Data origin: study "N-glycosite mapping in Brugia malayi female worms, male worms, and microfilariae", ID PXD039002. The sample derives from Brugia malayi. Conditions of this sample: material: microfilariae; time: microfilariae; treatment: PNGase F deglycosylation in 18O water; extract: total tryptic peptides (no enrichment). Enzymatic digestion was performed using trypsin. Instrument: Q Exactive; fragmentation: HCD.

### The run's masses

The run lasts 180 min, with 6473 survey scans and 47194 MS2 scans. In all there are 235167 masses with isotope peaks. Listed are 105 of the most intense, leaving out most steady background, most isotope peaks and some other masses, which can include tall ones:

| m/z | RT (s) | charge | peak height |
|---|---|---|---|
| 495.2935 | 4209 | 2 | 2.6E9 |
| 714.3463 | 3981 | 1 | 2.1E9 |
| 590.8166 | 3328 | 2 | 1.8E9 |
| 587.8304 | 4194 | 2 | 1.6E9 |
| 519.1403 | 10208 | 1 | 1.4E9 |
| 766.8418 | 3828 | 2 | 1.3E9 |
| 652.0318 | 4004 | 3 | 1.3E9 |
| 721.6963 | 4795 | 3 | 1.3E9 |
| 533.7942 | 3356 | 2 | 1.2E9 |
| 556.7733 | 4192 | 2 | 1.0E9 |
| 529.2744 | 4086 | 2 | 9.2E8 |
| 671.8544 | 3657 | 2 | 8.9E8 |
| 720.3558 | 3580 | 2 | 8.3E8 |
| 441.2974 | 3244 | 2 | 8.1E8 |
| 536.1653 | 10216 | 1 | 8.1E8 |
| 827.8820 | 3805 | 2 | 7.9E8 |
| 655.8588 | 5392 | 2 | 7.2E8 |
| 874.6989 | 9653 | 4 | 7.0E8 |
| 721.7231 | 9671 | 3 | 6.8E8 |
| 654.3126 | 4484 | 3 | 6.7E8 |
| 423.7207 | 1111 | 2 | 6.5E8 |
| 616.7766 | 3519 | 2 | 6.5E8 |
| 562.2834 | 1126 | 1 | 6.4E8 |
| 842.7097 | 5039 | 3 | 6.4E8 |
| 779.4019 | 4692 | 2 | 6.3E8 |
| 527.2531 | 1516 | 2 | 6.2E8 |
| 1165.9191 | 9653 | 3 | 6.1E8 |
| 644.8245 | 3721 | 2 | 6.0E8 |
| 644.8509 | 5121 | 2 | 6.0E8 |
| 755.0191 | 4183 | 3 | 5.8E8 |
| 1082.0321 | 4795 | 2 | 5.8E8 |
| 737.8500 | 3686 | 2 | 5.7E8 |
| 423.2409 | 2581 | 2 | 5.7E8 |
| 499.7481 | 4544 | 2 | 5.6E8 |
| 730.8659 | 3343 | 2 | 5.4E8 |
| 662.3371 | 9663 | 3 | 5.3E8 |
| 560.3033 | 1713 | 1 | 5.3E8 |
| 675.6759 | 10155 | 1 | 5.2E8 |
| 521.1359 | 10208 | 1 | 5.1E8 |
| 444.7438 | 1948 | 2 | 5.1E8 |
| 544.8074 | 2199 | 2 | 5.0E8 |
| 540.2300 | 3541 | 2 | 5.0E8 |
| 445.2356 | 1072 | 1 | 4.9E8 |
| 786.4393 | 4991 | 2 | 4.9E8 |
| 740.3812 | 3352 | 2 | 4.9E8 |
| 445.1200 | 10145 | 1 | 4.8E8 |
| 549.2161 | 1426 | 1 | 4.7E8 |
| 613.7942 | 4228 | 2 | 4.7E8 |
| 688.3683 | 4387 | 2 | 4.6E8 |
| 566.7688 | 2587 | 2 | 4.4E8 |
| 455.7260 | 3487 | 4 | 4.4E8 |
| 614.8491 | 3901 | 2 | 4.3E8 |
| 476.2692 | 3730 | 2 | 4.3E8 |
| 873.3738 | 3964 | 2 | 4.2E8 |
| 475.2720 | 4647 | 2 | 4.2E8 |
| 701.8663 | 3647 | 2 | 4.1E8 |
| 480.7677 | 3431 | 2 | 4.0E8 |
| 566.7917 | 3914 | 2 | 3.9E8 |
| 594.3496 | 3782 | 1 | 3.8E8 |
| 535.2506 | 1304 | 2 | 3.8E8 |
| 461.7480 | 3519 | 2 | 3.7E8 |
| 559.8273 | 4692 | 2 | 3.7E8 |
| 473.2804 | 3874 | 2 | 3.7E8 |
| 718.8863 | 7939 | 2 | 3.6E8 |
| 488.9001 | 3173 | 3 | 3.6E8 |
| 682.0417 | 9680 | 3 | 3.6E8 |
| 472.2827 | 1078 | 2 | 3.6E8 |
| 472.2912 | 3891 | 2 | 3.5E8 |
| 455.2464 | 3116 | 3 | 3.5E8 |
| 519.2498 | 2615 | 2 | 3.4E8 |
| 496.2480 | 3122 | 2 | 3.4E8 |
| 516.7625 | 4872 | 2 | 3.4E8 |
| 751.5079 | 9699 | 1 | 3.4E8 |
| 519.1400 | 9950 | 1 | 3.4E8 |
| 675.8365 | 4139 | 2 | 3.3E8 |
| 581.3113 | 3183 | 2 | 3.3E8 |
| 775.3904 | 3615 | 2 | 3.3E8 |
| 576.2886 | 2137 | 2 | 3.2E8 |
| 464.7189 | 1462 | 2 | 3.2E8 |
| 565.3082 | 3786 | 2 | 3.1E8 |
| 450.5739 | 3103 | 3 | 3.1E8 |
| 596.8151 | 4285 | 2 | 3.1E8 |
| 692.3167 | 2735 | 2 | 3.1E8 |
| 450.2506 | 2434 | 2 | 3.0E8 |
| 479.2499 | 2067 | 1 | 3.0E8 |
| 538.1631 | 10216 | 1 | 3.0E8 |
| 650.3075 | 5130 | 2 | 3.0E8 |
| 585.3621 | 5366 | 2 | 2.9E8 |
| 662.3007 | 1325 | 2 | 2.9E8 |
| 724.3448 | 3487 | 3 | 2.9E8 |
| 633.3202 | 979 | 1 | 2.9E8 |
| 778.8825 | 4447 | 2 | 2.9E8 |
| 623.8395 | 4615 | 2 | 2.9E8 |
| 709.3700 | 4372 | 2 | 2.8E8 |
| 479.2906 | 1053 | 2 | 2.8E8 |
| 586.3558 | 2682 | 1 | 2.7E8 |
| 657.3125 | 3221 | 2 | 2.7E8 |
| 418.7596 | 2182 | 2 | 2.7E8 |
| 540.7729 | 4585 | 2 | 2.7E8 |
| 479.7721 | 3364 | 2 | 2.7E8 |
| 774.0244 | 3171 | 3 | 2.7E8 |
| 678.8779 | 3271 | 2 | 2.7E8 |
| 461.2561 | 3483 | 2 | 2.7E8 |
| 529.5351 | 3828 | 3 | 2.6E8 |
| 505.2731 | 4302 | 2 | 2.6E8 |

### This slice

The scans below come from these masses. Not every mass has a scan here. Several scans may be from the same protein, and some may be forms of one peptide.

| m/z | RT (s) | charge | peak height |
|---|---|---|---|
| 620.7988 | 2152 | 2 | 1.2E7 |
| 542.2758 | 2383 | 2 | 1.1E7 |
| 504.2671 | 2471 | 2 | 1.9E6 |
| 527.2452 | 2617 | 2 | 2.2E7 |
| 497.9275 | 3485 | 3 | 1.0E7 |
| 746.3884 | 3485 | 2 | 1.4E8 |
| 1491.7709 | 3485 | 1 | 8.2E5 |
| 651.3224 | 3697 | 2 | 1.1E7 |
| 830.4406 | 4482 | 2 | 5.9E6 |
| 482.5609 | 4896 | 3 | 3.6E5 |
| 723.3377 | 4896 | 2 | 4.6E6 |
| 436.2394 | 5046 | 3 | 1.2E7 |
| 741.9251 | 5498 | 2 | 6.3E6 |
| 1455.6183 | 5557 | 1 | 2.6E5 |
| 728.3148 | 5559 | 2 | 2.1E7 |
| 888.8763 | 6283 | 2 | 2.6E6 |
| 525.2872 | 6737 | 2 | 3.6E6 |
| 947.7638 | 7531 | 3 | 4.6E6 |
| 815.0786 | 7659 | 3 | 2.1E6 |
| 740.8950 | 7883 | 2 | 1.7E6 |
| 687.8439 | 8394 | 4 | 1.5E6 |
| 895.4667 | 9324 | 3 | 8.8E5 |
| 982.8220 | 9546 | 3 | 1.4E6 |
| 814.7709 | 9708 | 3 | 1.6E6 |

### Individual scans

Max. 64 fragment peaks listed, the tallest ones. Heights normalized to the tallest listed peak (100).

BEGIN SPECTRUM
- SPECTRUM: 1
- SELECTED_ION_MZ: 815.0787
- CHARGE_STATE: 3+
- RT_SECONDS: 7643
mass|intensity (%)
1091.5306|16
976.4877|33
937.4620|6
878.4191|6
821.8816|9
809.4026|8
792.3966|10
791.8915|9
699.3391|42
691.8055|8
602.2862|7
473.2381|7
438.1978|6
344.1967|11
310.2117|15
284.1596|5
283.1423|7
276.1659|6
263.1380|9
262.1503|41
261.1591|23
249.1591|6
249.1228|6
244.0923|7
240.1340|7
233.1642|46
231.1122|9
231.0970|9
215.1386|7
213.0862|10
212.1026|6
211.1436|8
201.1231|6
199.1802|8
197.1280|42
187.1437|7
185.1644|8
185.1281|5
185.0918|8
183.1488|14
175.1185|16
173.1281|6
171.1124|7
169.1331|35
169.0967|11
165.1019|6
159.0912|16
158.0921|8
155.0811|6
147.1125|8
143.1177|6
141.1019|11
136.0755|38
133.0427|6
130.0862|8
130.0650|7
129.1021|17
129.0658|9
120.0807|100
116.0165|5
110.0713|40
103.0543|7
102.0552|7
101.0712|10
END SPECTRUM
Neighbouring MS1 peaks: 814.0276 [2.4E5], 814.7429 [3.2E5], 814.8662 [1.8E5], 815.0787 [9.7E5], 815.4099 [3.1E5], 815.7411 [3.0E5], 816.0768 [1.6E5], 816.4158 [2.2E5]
Matched peaks:
| m/z | ion |
|---|---|
| 175.12 | y1 |
| 262.15 | y2 |
| 602.29 | y6 |
| 699.34 | y7 |
| 691.81 | y13^2+ |
| 821.88 | y15^2+ |
| 878.42 | y16^2+ |
| 976.49 | y18^2+ |
| 1091.53 | y20^2+ |
| 261.16 | b2 |
| 158.09 | y1-NH3 |
| 344.20 | b3-H2O |
| 473.24 | b4-H2O |
| 233.16 | a2 |
| 101.07 | AG-CO internal |
| 129.07 | AG internal |
| 141.10 | PA-CO internal |
| 143.12 | LG-CO internal |
| 169.10 | PA internal |
| 169.13 | PV-CO internal |
| 171.11 | LG internal |
| 187.14 | IT-CO internal |
| 197.13 | PV internal |
| 213.09 | TE-H2O internal |
| 215.14 | IT internal |
| 231.10 | TE internal |
| 231.11 | FT-H2O internal |
| 244.09 | AGD internal |
| 249.12 | FT internal |
| 310.21 | PVI internal |
| 438.20 | PPAGD internal |
| 102.06 | Imm-E |
| 110.07 | Imm-H |
| 120.08 | Imm-F |
| 133.04 | Imm-C(cam) |
Best hit: IFTEPVIFLGC[Carbamidomethyl]DITHPPAGDSR isolated at M+1
Probability: 90%
Source protein: Protein argonaute-1 (Bm4213, A0A0K0JDP1)

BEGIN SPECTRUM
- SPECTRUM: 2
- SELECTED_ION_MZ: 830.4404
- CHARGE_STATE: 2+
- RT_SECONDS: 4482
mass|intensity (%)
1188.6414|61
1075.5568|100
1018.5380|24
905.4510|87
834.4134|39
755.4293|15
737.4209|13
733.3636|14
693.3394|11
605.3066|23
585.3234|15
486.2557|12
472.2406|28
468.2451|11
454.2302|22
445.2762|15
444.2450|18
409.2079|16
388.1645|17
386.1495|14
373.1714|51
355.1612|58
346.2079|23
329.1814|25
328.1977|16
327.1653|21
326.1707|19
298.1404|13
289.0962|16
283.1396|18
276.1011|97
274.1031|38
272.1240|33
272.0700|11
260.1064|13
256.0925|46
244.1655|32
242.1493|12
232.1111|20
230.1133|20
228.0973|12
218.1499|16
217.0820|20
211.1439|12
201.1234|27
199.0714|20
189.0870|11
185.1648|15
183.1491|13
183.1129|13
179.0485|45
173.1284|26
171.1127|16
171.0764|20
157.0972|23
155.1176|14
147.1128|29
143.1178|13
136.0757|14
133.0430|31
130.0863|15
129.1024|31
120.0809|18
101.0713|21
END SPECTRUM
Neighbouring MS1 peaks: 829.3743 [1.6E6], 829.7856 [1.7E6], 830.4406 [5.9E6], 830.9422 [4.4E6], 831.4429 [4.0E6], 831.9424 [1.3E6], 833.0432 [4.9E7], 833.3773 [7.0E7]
Matched peaks:
| m/z | ion |
|---|---|
| 147.11 | y1 |
| 218.15 | y2 |
| 346.21 | y3 |
| 445.28 | y4 |
| 605.31 | y5 |
| 733.36 | y6 |
| 834.41 | y7 |
| 905.45 | y8 |
| 1018.54 | y9 |
| 1075.56 | y10 |
| 1188.64 | y11 |
| 157.10 | b2 |
| 272.12 | b3 |
| 373.17 | b4 |
| 472.24 | b5 |
| 585.32 | b6 |
| 755.43 | b8 |
| 130.09 | y1-NH3 |
| 201.12 | y2-NH3 |
| 328.20 | y3-H2O |
| 329.18 | y3-NH3 |
| 355.16 | b4-H2O |
| 454.23 | b5-H2O |
| 737.42 | b8-H2O |
| 129.10 | a2 |
| 444.25 | a5 |
| 143.12 | LG-CO internal |
| 171.11 | LG internal |
| 189.09 | DT-CO internal |
| 199.07 | DT-H2O internal |
| 217.08 | DT internal |
| 230.11 | TQ internal |
| 232.11 | C[Carbamidomethyl]V-CO internal |
| 242.15 | GIA internal |
| 256.09 | GDT-H2O internal |
| 260.11 | C[Carbamidomethyl]V internal |
| 274.10 | GDT internal |
| 289.10 | QC[Carbamidomethyl] internal |
| 388.16 | QC[Carbamidomethyl]V internal |
| 101.07 | Imm-Q |
| 133.04 | Imm-C(cam) |
Best hit: VGDTVLGIATQC[Carbamidomethyl]VQAK
Probability: 99%
Source protein: Protein argonaute-1 (Bm4213, A0A0K0JDP1)

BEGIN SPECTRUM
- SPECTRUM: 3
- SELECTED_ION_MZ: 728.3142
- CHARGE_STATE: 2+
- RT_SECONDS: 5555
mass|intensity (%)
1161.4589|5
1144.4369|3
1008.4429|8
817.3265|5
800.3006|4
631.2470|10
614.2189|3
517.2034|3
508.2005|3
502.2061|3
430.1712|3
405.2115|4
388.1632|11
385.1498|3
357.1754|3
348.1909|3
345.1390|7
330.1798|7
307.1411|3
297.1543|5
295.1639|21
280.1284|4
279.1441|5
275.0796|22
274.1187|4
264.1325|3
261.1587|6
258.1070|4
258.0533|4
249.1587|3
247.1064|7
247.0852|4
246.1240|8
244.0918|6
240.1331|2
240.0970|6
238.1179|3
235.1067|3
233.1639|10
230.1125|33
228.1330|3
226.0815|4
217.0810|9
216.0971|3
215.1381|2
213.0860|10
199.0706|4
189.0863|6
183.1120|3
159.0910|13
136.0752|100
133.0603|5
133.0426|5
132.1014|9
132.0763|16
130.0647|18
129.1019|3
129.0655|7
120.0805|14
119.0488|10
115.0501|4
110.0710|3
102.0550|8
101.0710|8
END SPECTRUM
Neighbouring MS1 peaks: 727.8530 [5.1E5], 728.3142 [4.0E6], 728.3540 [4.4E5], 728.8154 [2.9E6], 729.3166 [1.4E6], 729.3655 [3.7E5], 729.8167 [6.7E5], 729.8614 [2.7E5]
Matched peaks:
| m/z | ion |
|---|---|
| 132.10 | y1 |
| 295.16 | y2 |
| 275.08 | b2 |
| 388.16 | b3 |
| 502.21 | b4 |
| 631.25 | b5 |
| 817.33 | b6 |
| 1161.46 | b9 |
| 405.21 | y3-H2O |
| 258.05 | b2-NH3 |
| 614.22 | b5-NH3 |
| 800.30 | b6-NH3 |
| 1144.44 | b9-NH3 |
| 247.09 | a2 |
| 189.09 | SE-CO internal |
| 199.07 | SE-H2O internal |
| 216.10 | NE-CO internal |
| 217.08 | SE internal |
| 226.08 | NE-H2O internal |
| 228.13 | LN internal |
| 230.11 | EQ-CO internal |
| 240.10 | EQ-H2O internal |
| 244.09 | NE internal |
| 246.12 | C[Carbamidomethyl]L-CO internal |
| 258.11 | EQ internal |
| 274.12 | C[Carbamidomethyl]L internal |
| 345.14 | SEQ internal |
| 357.18 | LNE internal |
| 430.17 | NEW internal |
| 508.20 | SEQY internal |
| 517.20 | C[Carbamidomethyl]LNE internal |
| 101.07 | Imm-Q |
| 102.06 | Imm-E |
| 133.04 | Imm-C(cam) |
| 136.08 | Imm-Y |
| 159.09 | Imm-W |
Best hit: NC[Carbamidomethyl]LNEWSEQYI
Probability: 99%
Source protein: Barrier-to-autointegration factor 1 (Bma-baf-1, A0A0K0J385)

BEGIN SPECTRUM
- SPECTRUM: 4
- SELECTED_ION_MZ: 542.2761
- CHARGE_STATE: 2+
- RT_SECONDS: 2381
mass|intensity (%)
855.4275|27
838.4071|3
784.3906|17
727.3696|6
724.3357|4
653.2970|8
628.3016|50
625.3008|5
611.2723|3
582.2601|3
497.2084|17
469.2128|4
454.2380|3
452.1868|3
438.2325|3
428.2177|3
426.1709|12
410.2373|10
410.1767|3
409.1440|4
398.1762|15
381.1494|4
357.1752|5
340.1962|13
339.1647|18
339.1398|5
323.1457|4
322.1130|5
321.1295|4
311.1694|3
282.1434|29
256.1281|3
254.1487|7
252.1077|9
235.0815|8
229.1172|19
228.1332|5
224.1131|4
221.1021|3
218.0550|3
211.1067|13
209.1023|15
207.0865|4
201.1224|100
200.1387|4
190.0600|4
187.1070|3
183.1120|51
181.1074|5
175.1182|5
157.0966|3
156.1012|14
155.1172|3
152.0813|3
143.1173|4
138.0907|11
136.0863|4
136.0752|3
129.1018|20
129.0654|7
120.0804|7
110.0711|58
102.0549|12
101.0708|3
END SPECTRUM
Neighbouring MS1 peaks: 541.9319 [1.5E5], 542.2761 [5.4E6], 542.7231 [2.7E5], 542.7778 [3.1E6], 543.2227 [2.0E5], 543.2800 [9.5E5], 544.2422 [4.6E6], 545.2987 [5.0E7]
Matched peaks:
| m/z | ion |
|---|---|
| 340.20 | y3 |
| 454.24 | y4 |
| 628.30 | y6 |
| 727.37 | y7 |
| 784.39 | y8 |
| 855.43 | y9 |
| 428.22 | y9^2+ |
| 229.12 | b2 |
| 357.18 | b4 |
| 611.27 | y6-NH3 |
| 838.41 | y9-NH3 |
| 211.11 | b2-H2O |
| 282.14 | b3-H2O |
| 339.16 | b4-H2O |
| 438.23 | b5-H2O |
| 102.05 | a1 |
| 201.12 | a2 |
| 101.07 | AG-CO internal |
| 129.07 | AG internal |
| 129.10 | GV-CO internal |
| 157.10 | GV internal |
| 181.11 | HA-CO internal |
| 187.11 | VS internal |
| 209.10 | HA internal |
| 224.11 | NH-CO internal |
| 228.13 | VAG internal |
| 252.11 | NH internal |
| 321.13 | SNH-H2O internal |
| 323.15 | NHA internal |
| 339.14 | SNH internal |
| 410.18 | SNHA internal |
| 426.17 | SSNH internal |
| 110.07 | Imm-H |
Best hit: EVAGVSSNHAL
Probability: 99%
Source protein: Barrier-to-autointegration factor 1 (Bma-baf-1, A0A0K0J385)

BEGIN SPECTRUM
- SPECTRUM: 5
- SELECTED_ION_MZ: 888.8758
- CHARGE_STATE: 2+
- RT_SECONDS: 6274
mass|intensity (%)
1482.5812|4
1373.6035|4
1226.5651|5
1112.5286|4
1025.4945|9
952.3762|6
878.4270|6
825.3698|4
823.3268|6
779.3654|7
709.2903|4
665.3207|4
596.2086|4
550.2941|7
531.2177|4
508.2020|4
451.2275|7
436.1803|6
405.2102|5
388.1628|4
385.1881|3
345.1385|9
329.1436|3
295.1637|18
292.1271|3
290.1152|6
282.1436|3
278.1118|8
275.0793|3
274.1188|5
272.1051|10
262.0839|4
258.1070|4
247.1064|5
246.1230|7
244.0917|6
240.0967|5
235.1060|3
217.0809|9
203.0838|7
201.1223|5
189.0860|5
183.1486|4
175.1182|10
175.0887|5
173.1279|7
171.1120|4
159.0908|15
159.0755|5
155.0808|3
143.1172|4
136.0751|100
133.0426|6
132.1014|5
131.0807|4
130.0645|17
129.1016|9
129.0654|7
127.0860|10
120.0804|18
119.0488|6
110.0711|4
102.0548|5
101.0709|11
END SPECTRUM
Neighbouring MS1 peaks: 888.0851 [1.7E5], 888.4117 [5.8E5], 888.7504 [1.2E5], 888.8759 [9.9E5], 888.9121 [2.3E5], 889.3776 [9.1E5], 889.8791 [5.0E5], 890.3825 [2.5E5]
Against scan 3, this peptide measures about 321.12 Da heavier. Shared peaks include that scan's y1 and y2. Moved by the same mass: scan 3's b2 to 596.21 (b5 here), b3 to 709.29 (b6 here), b4 to 823.33 (b7 here), b5 to 952.38 (b8 here), b9 to 1482.58 (b12 here).
Matched peaks:
| m/z | ion |
|---|---|
| 132.10 | y1 |
| 295.16 | y2 |
| 825.37 | y6 |
| 159.08 | b2 |
| 436.18 | b4 |
| 596.21 | b5 |
| 709.29 | b6 |
| 823.33 | b7 |
| 952.38 | b8 |
| 1482.58 | b12 |
| 405.21 | y3-H2O |
| 131.08 | a2 |
| 345.14 | SEQ internal |
| 388.16 | NC[Carbamidomethyl]L internal |
| 508.20 | SEQY internal |
| 531.22 | WSEQ internal |
| 101.07 | Imm-Q |
| 102.05 | Imm-E |
| 133.04 | Imm-C(cam) |
| 136.08 | Imm-Y |
| 159.09 | Imm-W |
Best hit: SAYNC[Carbamidomethyl]LNEWSEQYI
Probability: 90%
Source protein: Barrier-to-autointegration factor 1 (Bma-baf-1, A0A0K0J385)

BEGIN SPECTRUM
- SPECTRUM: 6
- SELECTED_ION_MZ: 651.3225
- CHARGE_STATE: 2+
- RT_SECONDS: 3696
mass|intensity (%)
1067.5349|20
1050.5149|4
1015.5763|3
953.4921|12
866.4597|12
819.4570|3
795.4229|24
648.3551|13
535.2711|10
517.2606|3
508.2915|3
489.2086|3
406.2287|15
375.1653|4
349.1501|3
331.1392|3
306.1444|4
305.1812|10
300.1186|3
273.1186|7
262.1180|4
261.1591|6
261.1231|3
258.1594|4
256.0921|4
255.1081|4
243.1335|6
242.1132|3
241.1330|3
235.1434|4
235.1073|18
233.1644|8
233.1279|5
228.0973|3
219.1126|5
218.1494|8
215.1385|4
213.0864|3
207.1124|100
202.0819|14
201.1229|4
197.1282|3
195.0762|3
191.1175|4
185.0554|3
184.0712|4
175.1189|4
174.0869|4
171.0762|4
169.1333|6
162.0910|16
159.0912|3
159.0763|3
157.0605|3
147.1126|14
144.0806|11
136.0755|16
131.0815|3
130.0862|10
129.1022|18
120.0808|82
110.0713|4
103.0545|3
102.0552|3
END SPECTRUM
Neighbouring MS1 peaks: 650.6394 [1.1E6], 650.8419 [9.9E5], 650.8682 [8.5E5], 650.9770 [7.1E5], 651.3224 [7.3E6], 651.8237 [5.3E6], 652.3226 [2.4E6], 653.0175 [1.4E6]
Matched peaks:
| m/z | ion |
|---|---|
| 147.11 | y1 |
| 218.15 | y2 |
| 305.18 | y3 |
| 406.23 | y4 |
| 535.27 | y5 |
| 648.36 | y6 |
| 795.42 | y7 |
| 866.46 | y8 |
| 953.49 | y9 |
| 1067.53 | y10 |
| 235.11 | b2 |
| 349.15 | b3 |
| 129.10 | y1-H2O |
| 130.09 | y1-NH3 |
| 201.12 | y2-NH3 |
| 517.26 | y5-H2O |
| 1050.51 | y10-NH3 |
| 331.14 | b3-H2O |
| 489.21 | b5-H2O |
| 207.11 | a2 |
| 131.08 | SA-CO internal |
| 159.08 | SA internal |
| 174.09 | NS-CO internal |
| 184.07 | NS-H2O internal |
| 191.12 | AF-CO internal |
| 202.08 | NS internal |
| 215.14 | LE-CO internal |
| 219.11 | AF internal |
| 233.16 | FL-CO internal |
| 243.13 | LE internal |
| 255.11 | NSA-H2O internal |
| 261.16 | FL internal |
| 262.12 | FN internal |
| 273.12 | NSA internal |
| 306.14 | SAF internal |
| 102.06 | Imm-E |
| 120.08 | Imm-F |
Best hit: SFNSAFLETSAK
Probability: 99%
Source protein: small monomeric GTPase (bma-rap-1, A0A0K0J5Y2)

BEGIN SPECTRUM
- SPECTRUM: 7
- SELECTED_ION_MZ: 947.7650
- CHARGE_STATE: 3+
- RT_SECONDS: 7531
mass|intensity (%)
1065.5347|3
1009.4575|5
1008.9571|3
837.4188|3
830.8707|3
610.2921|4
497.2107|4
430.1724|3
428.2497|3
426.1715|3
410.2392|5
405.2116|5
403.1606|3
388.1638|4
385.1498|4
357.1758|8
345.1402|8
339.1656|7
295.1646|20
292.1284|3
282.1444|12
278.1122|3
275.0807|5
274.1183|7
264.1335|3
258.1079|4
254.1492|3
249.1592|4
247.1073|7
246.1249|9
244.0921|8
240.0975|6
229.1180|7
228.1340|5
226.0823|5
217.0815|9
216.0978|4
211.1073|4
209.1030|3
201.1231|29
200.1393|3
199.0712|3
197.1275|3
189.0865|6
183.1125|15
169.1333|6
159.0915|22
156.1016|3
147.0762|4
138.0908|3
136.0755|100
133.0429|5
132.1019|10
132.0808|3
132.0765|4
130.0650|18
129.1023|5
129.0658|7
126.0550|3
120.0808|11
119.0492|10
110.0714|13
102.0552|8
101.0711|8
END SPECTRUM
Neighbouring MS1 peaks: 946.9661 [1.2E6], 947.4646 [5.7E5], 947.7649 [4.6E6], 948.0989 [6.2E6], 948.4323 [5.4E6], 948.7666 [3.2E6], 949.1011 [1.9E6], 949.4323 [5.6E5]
Matched peaks:
| m/z | ion |
|---|---|
| 132.10 | y1 |
| 295.16 | y2 |
| 229.12 | b2 |
| 357.18 | b4 |
| 1065.53 | b11 |
| 830.87 | b16^2+ |
| 1008.96 | b19^2+ |
| 405.21 | y3-H2O |
| 211.11 | b2-H2O |
| 282.14 | b3-H2O |
| 339.17 | b4-H2O |
| 102.06 | a1 |
| 201.12 | a2 |
| 129.07 | AG internal |
| 189.09 | SE-CO internal |
| 199.07 | SE-H2O internal |
| 200.14 | LN-CO internal |
| 209.10 | HA internal |
| 216.10 | NE-CO internal |
| 217.08 | SE internal |
| 226.08 | NE-H2O internal |
| 228.13 | LN internal |
| 240.10 | EQ-H2O internal |
| 244.09 | NE internal |
| 246.12 | WS-CO internal |
| 258.11 | EQ internal |
| 264.13 | QY-CO internal |
| 274.12 | WS internal |
| 275.08 | NC[Carbamidomethyl] internal |
| 278.11 | YN internal |
| 292.13 | QY internal |
| 345.14 | SEQ internal |
| 385.15 | EWS-H2O internal |
| 388.16 | NC[Carbamidomethyl]L internal |
| 403.16 | EWS internal |
| 426.17 | SSNH internal |
| 430.17 | NEW internal |
| 101.07 | Imm-Q |
| 110.07 | Imm-H |
| 133.04 | Imm-C(cam) |
| 136.08 | Imm-Y |
| 159.09 | Imm-W |
| 1009.46 | b19^2+ iso1 |
Best hit: EVAGVSSNHALSAYNC[Carbamidomethyl]LNEWSEQYI
Probability: 90%
Source protein: Barrier-to-autointegration factor 1 (Bma-baf-1, A0A0K0J385)

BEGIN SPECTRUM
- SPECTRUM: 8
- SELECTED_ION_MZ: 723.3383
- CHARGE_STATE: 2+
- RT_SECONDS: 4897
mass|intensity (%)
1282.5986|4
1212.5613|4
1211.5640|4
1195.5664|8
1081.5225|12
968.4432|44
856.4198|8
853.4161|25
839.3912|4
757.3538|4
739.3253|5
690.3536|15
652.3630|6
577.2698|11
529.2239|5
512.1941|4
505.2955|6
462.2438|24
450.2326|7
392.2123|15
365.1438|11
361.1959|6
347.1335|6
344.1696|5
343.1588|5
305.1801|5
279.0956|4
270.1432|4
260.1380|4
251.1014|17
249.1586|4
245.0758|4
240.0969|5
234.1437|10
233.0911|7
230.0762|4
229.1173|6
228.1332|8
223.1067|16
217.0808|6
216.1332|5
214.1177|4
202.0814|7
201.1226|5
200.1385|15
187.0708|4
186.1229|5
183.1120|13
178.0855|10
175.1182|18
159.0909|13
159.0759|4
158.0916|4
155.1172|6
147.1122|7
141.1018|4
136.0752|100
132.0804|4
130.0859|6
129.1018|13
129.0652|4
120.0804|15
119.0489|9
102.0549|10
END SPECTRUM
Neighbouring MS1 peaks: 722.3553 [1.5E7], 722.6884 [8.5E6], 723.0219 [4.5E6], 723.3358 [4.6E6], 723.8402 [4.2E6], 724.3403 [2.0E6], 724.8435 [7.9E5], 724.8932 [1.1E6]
Matched peaks:
| m/z | ion |
|---|---|
| 175.12 | y1 |
| 361.20 | y2 |
| 462.24 | y3 |
| 577.27 | y4 |
| 690.35 | y5 |
| 853.42 | y6 |
| 968.44 | y7 |
| 1081.52 | y8 |
| 1195.57 | y9 |
| 1282.60 | y10 |
| 251.10 | b2 |
| 365.14 | b3 |
| 158.09 | y1-NH3 |
| 344.17 | y2-NH3 |
| 233.09 | b2-H2O |
| 347.13 | b3-H2O |
| 223.11 | a2 |
| 200.14 | NI-CO internal |
| 201.12 | ID-CO internal |
| 202.08 | SN internal |
| 217.08 | DT internal |
| 228.13 | NI internal |
| 229.12 | ID internal |
| 279.10 | DY internal |
| 343.16 | NID internal |
| 136.08 | Imm-Y |
| 159.09 | Imm-W |
Best hit: YSNIDYLDTWR
Probability: 99%
Source protein: Bm6484 (Bm6484, A0A0I9N5J6)

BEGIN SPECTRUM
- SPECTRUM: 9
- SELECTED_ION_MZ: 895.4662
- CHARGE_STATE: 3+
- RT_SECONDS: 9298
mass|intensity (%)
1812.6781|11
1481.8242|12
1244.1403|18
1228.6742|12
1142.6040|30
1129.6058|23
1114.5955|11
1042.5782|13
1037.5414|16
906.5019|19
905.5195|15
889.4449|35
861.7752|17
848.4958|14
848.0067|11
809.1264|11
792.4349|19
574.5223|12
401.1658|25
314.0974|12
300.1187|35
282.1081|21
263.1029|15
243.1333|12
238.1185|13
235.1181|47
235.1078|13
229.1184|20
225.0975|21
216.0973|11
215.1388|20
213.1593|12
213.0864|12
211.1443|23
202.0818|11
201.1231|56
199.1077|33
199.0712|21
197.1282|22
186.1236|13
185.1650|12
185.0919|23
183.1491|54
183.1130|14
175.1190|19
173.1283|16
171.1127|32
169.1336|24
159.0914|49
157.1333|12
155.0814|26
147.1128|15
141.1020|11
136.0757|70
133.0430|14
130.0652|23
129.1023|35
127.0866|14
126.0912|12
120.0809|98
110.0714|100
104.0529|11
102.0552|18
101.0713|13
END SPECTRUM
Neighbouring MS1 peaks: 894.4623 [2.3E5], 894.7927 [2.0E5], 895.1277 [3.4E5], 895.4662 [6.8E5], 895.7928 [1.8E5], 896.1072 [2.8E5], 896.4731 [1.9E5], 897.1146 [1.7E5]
Matched peaks: -
Best hit: unassigned

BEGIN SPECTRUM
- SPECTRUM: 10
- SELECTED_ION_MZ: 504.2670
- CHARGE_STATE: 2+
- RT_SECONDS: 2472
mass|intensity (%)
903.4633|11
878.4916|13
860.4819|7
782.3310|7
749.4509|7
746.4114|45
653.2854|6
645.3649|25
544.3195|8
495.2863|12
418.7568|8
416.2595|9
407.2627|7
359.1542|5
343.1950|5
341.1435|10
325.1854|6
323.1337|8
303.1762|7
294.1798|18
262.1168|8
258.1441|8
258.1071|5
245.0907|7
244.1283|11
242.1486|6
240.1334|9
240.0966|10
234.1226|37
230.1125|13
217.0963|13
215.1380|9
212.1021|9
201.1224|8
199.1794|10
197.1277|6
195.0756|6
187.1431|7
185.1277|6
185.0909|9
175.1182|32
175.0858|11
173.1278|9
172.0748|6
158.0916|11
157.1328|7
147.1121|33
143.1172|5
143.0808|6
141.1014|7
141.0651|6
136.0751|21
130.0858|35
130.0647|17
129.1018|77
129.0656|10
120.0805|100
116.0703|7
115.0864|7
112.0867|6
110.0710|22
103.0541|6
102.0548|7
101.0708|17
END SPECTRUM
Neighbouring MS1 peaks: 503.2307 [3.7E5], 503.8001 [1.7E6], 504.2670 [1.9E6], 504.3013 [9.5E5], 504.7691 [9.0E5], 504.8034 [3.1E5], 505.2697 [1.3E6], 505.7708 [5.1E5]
Matched peaks:
| m/z | ion |
|---|---|
| 175.12 | y1 |
| 303.18 | y2 |
| 416.26 | y3 |
| 544.32 | y4 |
| 645.36 | y5 |
| 746.41 | y6 |
| 262.12 | b2 |
| 158.09 | y1-NH3 |
| 245.09 | b2-NH3 |
| 234.12 | a2 |
| 325.19 | TQL-H2O internal |
| 343.20 | TQL internal |
| 101.07 | Imm-Q |
| 112.09 | Imm-R-NH3 |
| 120.08 | Imm-F |
Best hit: NFTTQLQR
Probability: 99%
Source protein: Protein argonaute-1 (Bm4213, A0A0K0JDP1)

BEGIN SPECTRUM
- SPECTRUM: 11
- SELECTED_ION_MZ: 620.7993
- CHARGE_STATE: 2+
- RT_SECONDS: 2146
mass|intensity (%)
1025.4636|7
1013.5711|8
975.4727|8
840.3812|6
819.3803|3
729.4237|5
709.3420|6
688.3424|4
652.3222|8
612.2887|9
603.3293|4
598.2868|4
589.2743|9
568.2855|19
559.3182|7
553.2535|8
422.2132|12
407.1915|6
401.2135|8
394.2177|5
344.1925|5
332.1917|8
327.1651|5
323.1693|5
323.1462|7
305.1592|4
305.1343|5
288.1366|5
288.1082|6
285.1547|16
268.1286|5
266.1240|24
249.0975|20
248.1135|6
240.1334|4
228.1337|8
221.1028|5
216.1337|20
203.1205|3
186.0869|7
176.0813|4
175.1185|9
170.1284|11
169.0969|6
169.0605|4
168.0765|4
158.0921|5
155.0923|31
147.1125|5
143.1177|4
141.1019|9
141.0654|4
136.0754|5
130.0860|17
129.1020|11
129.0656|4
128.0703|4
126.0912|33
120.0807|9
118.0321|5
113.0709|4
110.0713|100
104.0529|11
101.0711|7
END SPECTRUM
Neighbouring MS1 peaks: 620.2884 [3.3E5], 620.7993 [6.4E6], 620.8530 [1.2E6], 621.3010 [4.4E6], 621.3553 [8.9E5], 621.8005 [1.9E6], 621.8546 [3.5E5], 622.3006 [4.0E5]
Matched peaks: -
Best hit: none found

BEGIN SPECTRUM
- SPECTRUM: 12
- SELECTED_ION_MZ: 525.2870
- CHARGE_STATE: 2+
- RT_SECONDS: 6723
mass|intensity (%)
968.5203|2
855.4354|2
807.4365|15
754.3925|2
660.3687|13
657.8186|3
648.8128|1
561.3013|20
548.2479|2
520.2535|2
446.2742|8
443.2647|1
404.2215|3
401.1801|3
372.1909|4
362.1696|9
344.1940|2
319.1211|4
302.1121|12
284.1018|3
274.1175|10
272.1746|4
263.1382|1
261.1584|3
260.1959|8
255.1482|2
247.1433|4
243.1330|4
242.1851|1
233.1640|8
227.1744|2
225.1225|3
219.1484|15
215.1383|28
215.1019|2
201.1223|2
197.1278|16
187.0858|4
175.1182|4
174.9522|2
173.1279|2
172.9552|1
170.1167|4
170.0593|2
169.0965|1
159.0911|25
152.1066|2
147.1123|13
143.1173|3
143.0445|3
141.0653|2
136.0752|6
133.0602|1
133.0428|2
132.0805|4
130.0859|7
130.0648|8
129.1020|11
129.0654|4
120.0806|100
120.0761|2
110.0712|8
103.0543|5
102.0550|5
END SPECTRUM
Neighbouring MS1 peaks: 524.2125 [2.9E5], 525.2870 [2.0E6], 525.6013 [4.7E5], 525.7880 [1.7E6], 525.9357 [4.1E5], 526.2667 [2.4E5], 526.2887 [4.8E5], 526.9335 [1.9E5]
Matched peaks:
| m/z | ion |
|---|---|
| 147.11 | y1 |
| 260.20 | y2 |
| 446.27 | y3 |
| 561.30 | y4 |
| 660.37 | y5 |
| 807.44 | y6 |
| 404.22 | y6^2+ |
| 243.13 | b2 |
| 129.10 | y1-H2O |
| 130.09 | y1-NH3 |
| 242.19 | y2-H2O |
| 225.12 | b2-H2O |
| 372.19 | b3-H2O |
| 102.06 | a1 |
| 215.14 | a2 |
| 215.10 | VD internal |
| 219.15 | FV-CO internal |
| 233.16 | LF-CO internal |
| 247.14 | FV internal |
| 261.16 | LF internal |
| 274.12 | DW-CO internal |
| 302.11 | DW internal |
| 362.17 | FVD internal |
| 401.18 | VDW internal |
| 548.25 | FVDW internal |
| 120.08 | Imm-F |
| 159.09 | Imm-W |
Best hit: ELFVDWLK
Probability: 99%
Source protein: Barrier-to-autointegration factor 1 (Bma-baf-1, A0A0K0J385)

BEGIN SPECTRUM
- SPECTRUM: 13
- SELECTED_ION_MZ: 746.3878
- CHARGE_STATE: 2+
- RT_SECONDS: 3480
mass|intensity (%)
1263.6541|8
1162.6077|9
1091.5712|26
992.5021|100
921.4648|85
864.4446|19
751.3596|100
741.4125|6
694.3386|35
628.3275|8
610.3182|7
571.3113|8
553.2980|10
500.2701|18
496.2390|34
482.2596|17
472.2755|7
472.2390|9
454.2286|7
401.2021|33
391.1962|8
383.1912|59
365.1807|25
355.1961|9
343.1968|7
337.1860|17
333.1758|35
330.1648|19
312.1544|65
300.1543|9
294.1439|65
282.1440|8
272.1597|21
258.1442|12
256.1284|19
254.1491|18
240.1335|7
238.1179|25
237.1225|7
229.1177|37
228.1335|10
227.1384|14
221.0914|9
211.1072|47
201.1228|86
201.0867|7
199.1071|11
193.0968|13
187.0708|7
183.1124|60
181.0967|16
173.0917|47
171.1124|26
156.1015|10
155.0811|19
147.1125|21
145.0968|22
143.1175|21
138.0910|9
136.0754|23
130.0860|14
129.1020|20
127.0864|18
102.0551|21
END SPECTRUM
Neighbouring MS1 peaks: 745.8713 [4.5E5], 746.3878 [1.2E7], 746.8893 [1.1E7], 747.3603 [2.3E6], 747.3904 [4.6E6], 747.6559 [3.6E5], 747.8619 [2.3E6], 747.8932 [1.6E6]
Matched peaks:
| m/z | ion |
|---|---|
| 147.11 | y1 |
| 333.18 | y3 |
| 496.24 | y4 |
| 694.34 | y6 |
| 751.36 | y7 |
| 864.44 | y8 |
| 921.46 | y9 |
| 992.50 | y10 |
| 1091.57 | y11 |
| 1162.61 | y12 |
| 1263.65 | y13 |
| 229.12 | b2 |
| 330.16 | b3 |
| 401.20 | b4 |
| 500.27 | b5 |
| 571.31 | b6 |
| 628.33 | b7 |
| 741.41 | b8 |
| 129.10 | y1-H2O |
| 130.09 | y1-NH3 |
| 258.14 | y2-H2O |
| 211.11 | b2-H2O |
| 312.15 | b3-H2O |
| 383.19 | b4-H2O |
| 482.26 | b5-H2O |
| 553.30 | b6-H2O |
| 610.32 | b7-H2O |
| 102.06 | a1 |
| 201.12 | a2 |
| 472.28 | a5 |
| 127.09 | GP-CO internal |
| 143.12 | AV-CO internal |
| 145.10 | TA-CO internal |
| 155.08 | GP internal |
| 171.11 | AV internal |
| 173.09 | TA internal |
| 181.10 | PT-H2O internal |
| 187.07 | GE internal |
| 193.10 | YG-CO internal |
| 199.11 | PT internal |
| 221.09 | YG internal |
| 228.13 | VAG internal |
| 238.12 | GPT-H2O internal |
| 254.15 | VTA-H2O internal |
| 256.13 | GPT internal |
| 272.16 | VTA internal |
| 343.20 | TAVA internal |
| 136.08 | Imm-Y |
Best hit: EVTAVAGIGPTYGEK
Probability: 99%
Source protein: Barrier-to-autointegration factor 1 (Bma-baf-1, A0A0K0J385)

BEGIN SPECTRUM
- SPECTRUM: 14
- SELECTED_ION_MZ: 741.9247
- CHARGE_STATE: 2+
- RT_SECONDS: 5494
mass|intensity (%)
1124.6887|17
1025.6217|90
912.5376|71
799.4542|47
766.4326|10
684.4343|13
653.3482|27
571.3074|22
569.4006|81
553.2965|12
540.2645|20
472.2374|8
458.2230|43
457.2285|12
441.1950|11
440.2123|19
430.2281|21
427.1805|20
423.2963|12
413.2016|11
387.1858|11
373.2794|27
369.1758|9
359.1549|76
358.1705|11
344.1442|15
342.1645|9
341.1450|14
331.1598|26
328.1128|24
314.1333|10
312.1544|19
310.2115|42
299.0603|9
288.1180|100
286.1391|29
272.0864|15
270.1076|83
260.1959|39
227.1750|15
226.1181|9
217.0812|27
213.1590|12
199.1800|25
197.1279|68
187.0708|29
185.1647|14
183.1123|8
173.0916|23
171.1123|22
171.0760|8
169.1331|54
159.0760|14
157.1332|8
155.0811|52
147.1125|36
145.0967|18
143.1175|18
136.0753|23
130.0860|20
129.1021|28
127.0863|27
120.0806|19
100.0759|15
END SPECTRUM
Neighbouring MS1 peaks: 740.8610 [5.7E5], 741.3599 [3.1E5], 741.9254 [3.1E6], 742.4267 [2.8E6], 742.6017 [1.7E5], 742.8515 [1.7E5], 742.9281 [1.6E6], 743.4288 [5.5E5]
Matched peaks:
| m/z | ion |
|---|---|
| 147.11 | y1 |
| 260.20 | y2 |
| 373.28 | y3 |
| 569.40 | y5 |
| 799.45 | y7 |
| 912.54 | y8 |
| 1025.62 | y9 |
| 1124.69 | y10 |
| 173.09 | b2 |
| 288.12 | b3 |
| 359.15 | b4 |
| 458.22 | b5 |
| 571.31 | b6 |
| 129.10 | y1-H2O |
| 130.09 | y1-NH3 |
| 155.08 | b2-H2O |
| 270.11 | b3-H2O |
| 341.15 | b4-H2O |
| 440.21 | b5-H2O |
| 553.30 | b6-H2O |
| 145.10 | a2 |
| 331.16 | a4 |
| 430.23 | a5 |
| 143.12 | AV-CO internal |
| 159.08 | DA-CO internal |
| 169.13 | PV-CO internal |
| 171.11 | AV internal |
| 185.16 | VL-CO internal |
| 187.07 | DA internal |
| 197.13 | PV internal |
| 199.18 | LL-CO internal |
| 213.16 | VL internal |
| 217.08 | TD internal |
| 227.18 | LL internal |
| 286.14 | DAV internal |
| 310.21 | PVI internal |
| 312.15 | DPV internal |
| 328.11 | DDP internal |
| 344.14 | LDD internal |
| 387.19 | TDAV internal |
| 423.30 | PVIL internal |
| 427.18 | DDPV internal |
| 441.20 | LDDP internal |
| 457.23 | LLDD internal |
Best hit: ATDAVLLDDPVILK
Probability: 99%
Source protein: Bm6484 (Bm6484, A0A0I9N5J6)

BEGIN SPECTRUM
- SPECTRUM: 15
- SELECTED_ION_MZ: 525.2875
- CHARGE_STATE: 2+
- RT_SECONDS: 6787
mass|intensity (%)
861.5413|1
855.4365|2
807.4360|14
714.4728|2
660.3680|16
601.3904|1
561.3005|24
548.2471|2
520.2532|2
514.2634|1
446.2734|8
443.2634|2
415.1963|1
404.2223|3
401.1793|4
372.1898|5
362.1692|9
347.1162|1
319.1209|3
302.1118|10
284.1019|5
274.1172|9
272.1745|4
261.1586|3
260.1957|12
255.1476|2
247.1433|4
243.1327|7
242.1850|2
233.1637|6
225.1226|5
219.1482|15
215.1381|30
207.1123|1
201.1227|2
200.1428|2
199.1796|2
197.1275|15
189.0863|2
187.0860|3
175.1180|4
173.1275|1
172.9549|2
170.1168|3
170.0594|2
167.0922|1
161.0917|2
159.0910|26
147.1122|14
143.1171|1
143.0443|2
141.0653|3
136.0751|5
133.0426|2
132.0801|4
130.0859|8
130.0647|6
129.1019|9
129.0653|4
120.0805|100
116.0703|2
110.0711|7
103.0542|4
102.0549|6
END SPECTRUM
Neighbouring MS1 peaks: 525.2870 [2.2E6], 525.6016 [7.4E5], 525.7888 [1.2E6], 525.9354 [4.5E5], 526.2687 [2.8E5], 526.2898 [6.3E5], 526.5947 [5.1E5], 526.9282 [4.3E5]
The same precursor as scan 12. Shared peaks include that scan's b2, y1, y2, y3, y4, y5, y6 and y6^2+.
Matched peaks:
| m/z | ion |
|---|---|
| 147.11 | y1 |
| 260.20 | y2 |
| 446.27 | y3 |
| 561.30 | y4 |
| 660.37 | y5 |
| 807.44 | y6 |
| 404.22 | y6^2+ |
| 243.13 | b2 |
| 129.10 | y1-H2O |
| 130.09 | y1-NH3 |
| 242.19 | y2-H2O |
| 225.12 | b2-H2O |
| 372.19 | b3-H2O |
| 102.05 | a1 |
| 215.14 | a2 |
| 219.15 | FV-CO internal |
| 233.16 | LF-CO internal |
| 247.14 | FV internal |
| 261.16 | LF internal |
| 274.12 | DW-CO internal |
| 302.11 | DW internal |
| 362.17 | FVD internal |
| 401.18 | VDW internal |
| 415.20 | DWL internal |
| 514.26 | VDWL internal |
| 548.25 | FVDW internal |
| 120.08 | Imm-F |
| 159.09 | Imm-W |
Best hit: ELFVDWLK
Probability: 99%
Source protein: Barrier-to-autointegration factor 1 (Bma-baf-1, A0A0K0J385)

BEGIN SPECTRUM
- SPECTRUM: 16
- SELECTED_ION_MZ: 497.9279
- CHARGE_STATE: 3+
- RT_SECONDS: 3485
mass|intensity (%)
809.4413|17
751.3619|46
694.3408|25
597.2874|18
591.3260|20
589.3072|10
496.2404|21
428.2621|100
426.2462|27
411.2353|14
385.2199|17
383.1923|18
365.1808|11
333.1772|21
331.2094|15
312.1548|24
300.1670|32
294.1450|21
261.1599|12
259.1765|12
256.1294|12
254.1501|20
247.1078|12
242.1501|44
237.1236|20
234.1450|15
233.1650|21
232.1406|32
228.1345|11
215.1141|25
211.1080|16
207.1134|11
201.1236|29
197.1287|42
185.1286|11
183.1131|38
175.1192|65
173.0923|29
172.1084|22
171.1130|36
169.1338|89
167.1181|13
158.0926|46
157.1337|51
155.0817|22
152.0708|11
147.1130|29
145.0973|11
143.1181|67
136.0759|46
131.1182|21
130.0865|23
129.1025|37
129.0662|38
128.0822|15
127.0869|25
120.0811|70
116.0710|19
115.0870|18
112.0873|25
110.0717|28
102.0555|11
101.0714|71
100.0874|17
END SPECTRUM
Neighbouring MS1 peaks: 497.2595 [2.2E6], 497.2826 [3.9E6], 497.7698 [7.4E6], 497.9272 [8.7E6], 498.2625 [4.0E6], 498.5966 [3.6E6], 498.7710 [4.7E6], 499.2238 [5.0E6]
Same neutral mass as scan 13, in a different charge state and at about the same time. Shared peaks include scan 13's y1, y3, y4, y6 and y7.
Matched peaks:
| m/z | ion |
|---|---|
| 147.11 | y1 |
| 333.18 | y3 |
| 496.24 | y4 |
| 597.29 | y5 |
| 694.34 | y6 |
| 751.36 | y7 |
| 129.10 | y1-H2O |
| 130.09 | y1-NH3 |
| 211.11 | b2-H2O |
| 312.15 | b3-H2O |
| 383.19 | b4-H2O |
| 102.06 | a1 |
| 201.12 | a2 |
| 136.08 | Imm-Y |
Best hit: EVTAVAGIGPTYGEK
Probability: 90%
Source protein: Barrier-to-autointegration factor 1 (Bma-baf-1, A0A0K0J385)

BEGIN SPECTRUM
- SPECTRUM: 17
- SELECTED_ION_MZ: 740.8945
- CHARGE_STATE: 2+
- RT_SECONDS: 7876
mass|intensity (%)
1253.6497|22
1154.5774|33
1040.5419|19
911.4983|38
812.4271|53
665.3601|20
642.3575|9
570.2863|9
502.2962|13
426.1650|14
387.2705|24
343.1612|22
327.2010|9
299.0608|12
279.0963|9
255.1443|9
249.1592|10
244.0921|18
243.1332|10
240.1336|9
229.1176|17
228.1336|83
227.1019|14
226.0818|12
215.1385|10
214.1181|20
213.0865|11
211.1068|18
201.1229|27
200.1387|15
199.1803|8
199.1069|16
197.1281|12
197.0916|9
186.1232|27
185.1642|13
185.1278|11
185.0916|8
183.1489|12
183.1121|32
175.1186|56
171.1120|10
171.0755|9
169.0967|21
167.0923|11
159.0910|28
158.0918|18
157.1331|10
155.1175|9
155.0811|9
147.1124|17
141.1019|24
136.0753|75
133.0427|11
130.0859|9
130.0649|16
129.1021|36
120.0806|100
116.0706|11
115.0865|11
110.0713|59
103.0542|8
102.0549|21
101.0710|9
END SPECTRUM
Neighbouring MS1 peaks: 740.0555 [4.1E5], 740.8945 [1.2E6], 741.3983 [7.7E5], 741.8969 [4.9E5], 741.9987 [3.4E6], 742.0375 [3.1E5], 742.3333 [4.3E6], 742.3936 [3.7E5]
Matched peaks:
| m/z | ion |
|---|---|
| 175.12 | y1 |
| 387.27 | y3 |
| 502.30 | y4 |
| 665.36 | y5 |
| 812.43 | y6 |
| 911.50 | y7 |
| 1040.54 | y8 |
| 1154.58 | y9 |
| 1253.65 | y10 |
| 228.13 | b2 |
| 327.20 | b3 |
| 570.29 | b5 |
| 158.09 | y1-NH3 |
| 211.11 | b2-NH3 |
| 200.14 | a2 |
| 186.12 | NV-CO internal |
| 201.12 | EV-CO internal |
| 214.12 | NV internal |
| 226.08 | NE-H2O internal |
| 229.12 | EV internal |
| 244.09 | NE internal |
| 279.10 | YD internal |
| 343.16 | VNE internal |
| 426.17 | FYD internal |
| 102.05 | Imm-E |
| 120.08 | Imm-F |
| 136.08 | Imm-Y |
Best hit: INVNEVFYDLVR
Probability: 99%
Source protein: small monomeric GTPase (bma-rap-1, A0A0K0J5Y2)

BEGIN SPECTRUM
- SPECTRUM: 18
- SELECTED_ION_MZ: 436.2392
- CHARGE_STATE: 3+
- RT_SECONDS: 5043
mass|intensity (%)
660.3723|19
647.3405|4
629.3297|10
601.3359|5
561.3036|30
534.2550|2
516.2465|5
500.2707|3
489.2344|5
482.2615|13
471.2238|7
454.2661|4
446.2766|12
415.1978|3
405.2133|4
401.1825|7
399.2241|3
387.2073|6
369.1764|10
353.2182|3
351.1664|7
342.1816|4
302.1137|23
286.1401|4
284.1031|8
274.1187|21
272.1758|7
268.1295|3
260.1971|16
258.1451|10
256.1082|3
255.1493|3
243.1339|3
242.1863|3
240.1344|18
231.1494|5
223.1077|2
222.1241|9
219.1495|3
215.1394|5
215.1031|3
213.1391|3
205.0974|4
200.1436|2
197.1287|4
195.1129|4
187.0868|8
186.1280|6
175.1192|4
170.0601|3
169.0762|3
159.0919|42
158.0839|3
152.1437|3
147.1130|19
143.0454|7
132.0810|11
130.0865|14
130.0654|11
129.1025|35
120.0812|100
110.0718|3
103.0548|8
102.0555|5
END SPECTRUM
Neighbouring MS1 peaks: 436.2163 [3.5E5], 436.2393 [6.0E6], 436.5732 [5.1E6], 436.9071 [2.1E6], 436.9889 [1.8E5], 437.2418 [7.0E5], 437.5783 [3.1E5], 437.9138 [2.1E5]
Compared with scan 15, the neutral mass is about 257.14 Da heavier. The peaks in common include scan 15's y1, y2, y3, y4 and y5. Moved by the same mass: scan 15's b2 to 500.27 (b4 here).
Matched peaks:
| m/z | ion |
|---|---|
| 147.11 | y1 |
| 260.20 | y2 |
| 446.28 | y3 |
| 561.30 | y4 |
| 660.37 | y5 |
| 258.15 | b2 |
| 500.27 | b4 |
| 647.34 | b5 |
| 129.10 | y1-H2O |
| 130.09 | y1-NH3 |
| 242.19 | y2-H2O |
| 240.13 | b2-H2O |
| 369.18 | b3-H2O |
| 482.26 | b4-H2O |
| 629.33 | b5-H2O |
| 102.06 | a1 |
| 215.10 | VD internal |
| 215.14 | EL-CO internal |
| 243.13 | EL internal |
| 274.12 | DW-CO internal |
| 302.11 | DW internal |
| 401.18 | VDW internal |
| 415.20 | DWL internal |
| 120.08 | Imm-F |
| 159.09 | Imm-W |
Best hit: EKELFVDWLK
Probability: 99%
Source protein: Barrier-to-autointegration factor 1 (Bma-baf-1, A0A0K0J385)

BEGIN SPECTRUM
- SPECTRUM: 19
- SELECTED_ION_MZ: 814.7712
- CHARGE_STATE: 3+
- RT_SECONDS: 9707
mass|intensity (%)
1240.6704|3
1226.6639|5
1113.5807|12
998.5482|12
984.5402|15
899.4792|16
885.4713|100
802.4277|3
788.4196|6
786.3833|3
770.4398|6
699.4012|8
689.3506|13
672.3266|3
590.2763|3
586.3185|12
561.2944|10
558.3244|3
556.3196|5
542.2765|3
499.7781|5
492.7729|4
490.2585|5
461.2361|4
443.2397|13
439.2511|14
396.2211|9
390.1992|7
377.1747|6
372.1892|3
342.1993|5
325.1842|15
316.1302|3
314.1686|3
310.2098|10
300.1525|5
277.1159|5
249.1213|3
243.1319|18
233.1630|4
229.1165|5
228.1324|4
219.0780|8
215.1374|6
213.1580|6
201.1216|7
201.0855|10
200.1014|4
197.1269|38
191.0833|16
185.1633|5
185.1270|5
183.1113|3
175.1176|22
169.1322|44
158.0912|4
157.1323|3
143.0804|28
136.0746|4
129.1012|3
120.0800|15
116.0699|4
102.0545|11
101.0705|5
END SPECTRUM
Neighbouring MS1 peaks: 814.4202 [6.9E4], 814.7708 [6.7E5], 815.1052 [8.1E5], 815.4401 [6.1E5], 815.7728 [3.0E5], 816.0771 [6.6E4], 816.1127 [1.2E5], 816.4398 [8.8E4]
Matched peaks:
| m/z | ion |
|---|---|
| 175.12 | y1 |
| 377.17 | y3 |
| 490.26 | y4 |
| 561.29 | y5 |
| 689.35 | y6 |
| 788.42 | y7 |
| 885.47 | y8 |
| 443.24 | y8^2+ |
| 984.54 | y9 |
| 492.77 | y9^2+ |
| 1113.58 | y10 |
| 1226.66 | y11 |
| 219.08 | b2 |
| 316.13 | b3 |
| 158.09 | y1-NH3 |
| 672.33 | y6-NH3 |
| 786.38 | b7-H2O |
| 191.08 | a2 |
| 157.13 | IA-CO internal |
| 169.13 | PV-CO internal |
| 183.11 | LS-H2O internal |
| 185.13 | IA internal |
| 185.16 | VI-CO internal |
| 197.13 | PV internal |
| 200.10 | QA internal |
| 201.09 | AE internal |
| 201.12 | LS internal |
| 213.16 | VI internal |
| 215.14 | IE-CO internal |
| 228.13 | VQ internal |
| 229.12 | EV internal |
| 243.13 | IE internal |
| 249.12 | EF-CO internal |
| 277.12 | EF internal |
| 300.15 | AEV internal |
| 310.21 | PVI internal |
| 314.17 | IAE internal |
| 325.18 | PVQ internal |
| 342.20 | VIE internal |
| 372.19 | IEF-H2O internal |
| 390.20 | IEF internal |
| 396.22 | PVQA internal |
| 439.25 | PVIE internal |
| 461.24 | EFIA internal |
| 586.32 | PVIEF internal |
| 699.40 | PVIEFI internal |
| 101.07 | Imm-Q |
| 102.05 | Imm-E |
| 120.08 | Imm-F |
Best hit: SMPVIEFIAEVLEVPVQALSDR
Probability: 99%
Source protein: Protein argonaute-1 (Bm4213, A0A0K0JDP1)

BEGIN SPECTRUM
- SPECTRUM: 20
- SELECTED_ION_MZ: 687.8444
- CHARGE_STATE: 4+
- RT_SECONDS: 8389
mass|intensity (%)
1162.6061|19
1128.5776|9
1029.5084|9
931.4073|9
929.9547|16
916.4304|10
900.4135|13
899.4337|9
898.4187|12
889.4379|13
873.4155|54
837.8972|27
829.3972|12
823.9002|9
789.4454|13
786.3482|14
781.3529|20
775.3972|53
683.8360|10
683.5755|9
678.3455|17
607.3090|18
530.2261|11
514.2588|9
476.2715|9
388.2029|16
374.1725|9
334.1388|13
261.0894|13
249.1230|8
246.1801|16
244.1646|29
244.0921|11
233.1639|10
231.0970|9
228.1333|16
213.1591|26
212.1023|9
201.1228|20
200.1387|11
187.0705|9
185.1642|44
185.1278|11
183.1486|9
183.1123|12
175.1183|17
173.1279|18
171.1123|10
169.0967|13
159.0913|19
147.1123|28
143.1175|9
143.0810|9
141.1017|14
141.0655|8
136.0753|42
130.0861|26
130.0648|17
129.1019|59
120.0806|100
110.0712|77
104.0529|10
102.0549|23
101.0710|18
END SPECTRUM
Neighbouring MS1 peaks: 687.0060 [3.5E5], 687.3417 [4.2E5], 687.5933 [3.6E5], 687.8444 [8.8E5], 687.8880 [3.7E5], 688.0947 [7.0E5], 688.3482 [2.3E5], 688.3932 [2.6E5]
Matched peaks:
| m/z | ion |
|---|---|
| 147.11 | y1 |
| 246.18 | y2 |
| 476.27 | y4 |
| 607.31 | y5 |
| 678.35 | y6 |
| 775.40 | y7 |
| 388.20 | y7^2+ |
| 889.44 | y8 |
| 200.14 | b2 |
| 781.35 | b14^2+ |
| 837.90 | b15^2+ |
| 929.95 | b17^2+ |
| 129.10 | y1-H2O |
| 130.09 | y1-NH3 |
| 183.11 | b2-NH3 |
| 141.10 | PA-CO internal |
| 143.12 | GI-CO internal |
| 169.10 | PA internal |
| 171.11 | GI internal |
| 185.13 | IA internal |
| 187.07 | AD internal |
| 212.10 | NP internal |
| 228.13 | IN internal |
| 231.10 | TE internal |
| 334.14 | EFG internal |
| 530.23 | PAMTE internal |
| 102.05 | Imm-E |
| 104.05 | Imm-M |
| 110.07 | Imm-H |
| 120.08 | Imm-F |
Best hit: KAEFNADPFAHEFGIAINPAMTEVK isolated at M+1
Probability: 90%
Source protein: Protein argonaute-1 (Bm4213, A0A0K0JDP1)

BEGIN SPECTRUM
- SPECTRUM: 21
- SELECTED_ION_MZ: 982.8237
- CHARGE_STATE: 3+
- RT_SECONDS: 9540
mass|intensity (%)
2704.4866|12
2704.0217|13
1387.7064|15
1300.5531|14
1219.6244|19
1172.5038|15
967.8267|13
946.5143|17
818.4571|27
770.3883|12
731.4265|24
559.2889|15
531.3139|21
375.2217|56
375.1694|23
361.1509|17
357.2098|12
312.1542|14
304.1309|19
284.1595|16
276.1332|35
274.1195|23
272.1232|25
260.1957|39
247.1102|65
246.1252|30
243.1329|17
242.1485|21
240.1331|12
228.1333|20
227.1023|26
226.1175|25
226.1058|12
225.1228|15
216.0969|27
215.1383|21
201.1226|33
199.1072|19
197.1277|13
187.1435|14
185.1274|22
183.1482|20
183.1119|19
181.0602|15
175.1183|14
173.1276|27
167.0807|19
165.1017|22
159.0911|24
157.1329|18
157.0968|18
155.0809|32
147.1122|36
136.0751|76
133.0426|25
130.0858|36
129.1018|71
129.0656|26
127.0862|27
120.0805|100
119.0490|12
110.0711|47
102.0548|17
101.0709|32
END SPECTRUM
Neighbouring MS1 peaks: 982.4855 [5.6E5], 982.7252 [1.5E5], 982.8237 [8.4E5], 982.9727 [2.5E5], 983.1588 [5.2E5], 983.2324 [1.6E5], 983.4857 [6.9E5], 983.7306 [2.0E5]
Matched peaks: -
Best hit: unknown

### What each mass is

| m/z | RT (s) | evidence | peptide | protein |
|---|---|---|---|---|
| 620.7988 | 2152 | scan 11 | no label | - |
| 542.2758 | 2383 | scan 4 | EVAGVSSNHAL | Bma-baf-1 |
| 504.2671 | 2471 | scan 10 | NFTTQLQR | Protein argonaute-1 (A0A0K0JDP1) |
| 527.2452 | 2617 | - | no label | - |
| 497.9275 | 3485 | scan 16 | EVTAVAGIGPTYGEK | Bma-baf-1 |
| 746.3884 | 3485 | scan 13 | EVTAVAGIGPTYGEK | Bma-baf-1 |
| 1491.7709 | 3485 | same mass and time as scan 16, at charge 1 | EVTAVAGIGPTYGEK | Bma-baf-1 |
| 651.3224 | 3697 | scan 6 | SFNSAFLETSAK | bma-rap-1 |
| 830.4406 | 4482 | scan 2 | VGDTVLGIATQC[Carbamidomethyl]VQAK | Protein argonaute-1 (A0A0K0JDP1) |
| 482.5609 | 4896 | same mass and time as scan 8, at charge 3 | YSNIDYLDTWR | Bm6484 (A0A0I9N5J6) |
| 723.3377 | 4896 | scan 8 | YSNIDYLDTWR | Bm6484 (A0A0I9N5J6) |
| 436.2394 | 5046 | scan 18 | EKELFVDWLK | Bma-baf-1 |
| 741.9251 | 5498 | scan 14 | ATDAVLLDDPVILK | Bm6484 (A0A0I9N5J6) |
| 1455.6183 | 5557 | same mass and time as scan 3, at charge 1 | NC[Carbamidomethyl]LNEWSEQYI | Bma-baf-1 |
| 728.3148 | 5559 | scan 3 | NC[Carbamidomethyl]LNEWSEQYI | Bma-baf-1 |
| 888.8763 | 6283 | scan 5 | SAYNC[Carbamidomethyl]LNEWSEQYI | Bma-baf-1 |
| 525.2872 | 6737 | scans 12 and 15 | ELFVDWLK | Bma-baf-1 |
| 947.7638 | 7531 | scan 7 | EVAGVSSNHALSAYNC[Carbamidomethyl]LNEWSEQYI | Bma-baf-1 |
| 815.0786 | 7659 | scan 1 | IFTEPVIFLGC[Carbamidomethyl]DITHPPAGDSR isolated at M+1 | Protein argonaute-1 (A0A0K0JDP1) |
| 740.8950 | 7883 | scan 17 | INVNEVFYDLVR | bma-rap-1 |
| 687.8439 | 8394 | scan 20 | KAEFNADPFAHEFGIAINPAMTEVK isolated at M+1 | Protein argonaute-1 (A0A0K0JDP1) |
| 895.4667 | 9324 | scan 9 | no label | - |
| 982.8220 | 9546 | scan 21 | no label | - |
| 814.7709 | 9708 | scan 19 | SMPVIEFIAEVLEVPVQALSDR | Protein argonaute-1 (A0A0K0JDP1) |

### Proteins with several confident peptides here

- Scans 1, 2, 10, 19 and 20: 5 peptides of Protein argonaute-1 (Bm4213, A0A0K0JDP1). These scans cover residues 363-384, 522-546, 606-613, 672-687 and 723-744 of its 996 residues.
- Scans 3, 4, 5, 7, 12, 13, 15, 16 and 18: 7 peptides of Barrier-to-autointegration factor 1 (Bma-baf-1, A0A0K0J385). These scans cover residues 20-34 and 56-90 of its 90 residues.
- Scans 6 and 17: 2 peptides of small monomeric GTPase (bma-rap-1, A0A0K0J5Y2). These scans cover residues 137-148 and 151-162 of its 186 residues.
- Scans 8 and 14: 2 peptides of Bm6484 (Bm6484, A0A0I9N5J6). These scans cover residues 134-144 and 222-235 of its 315 residues.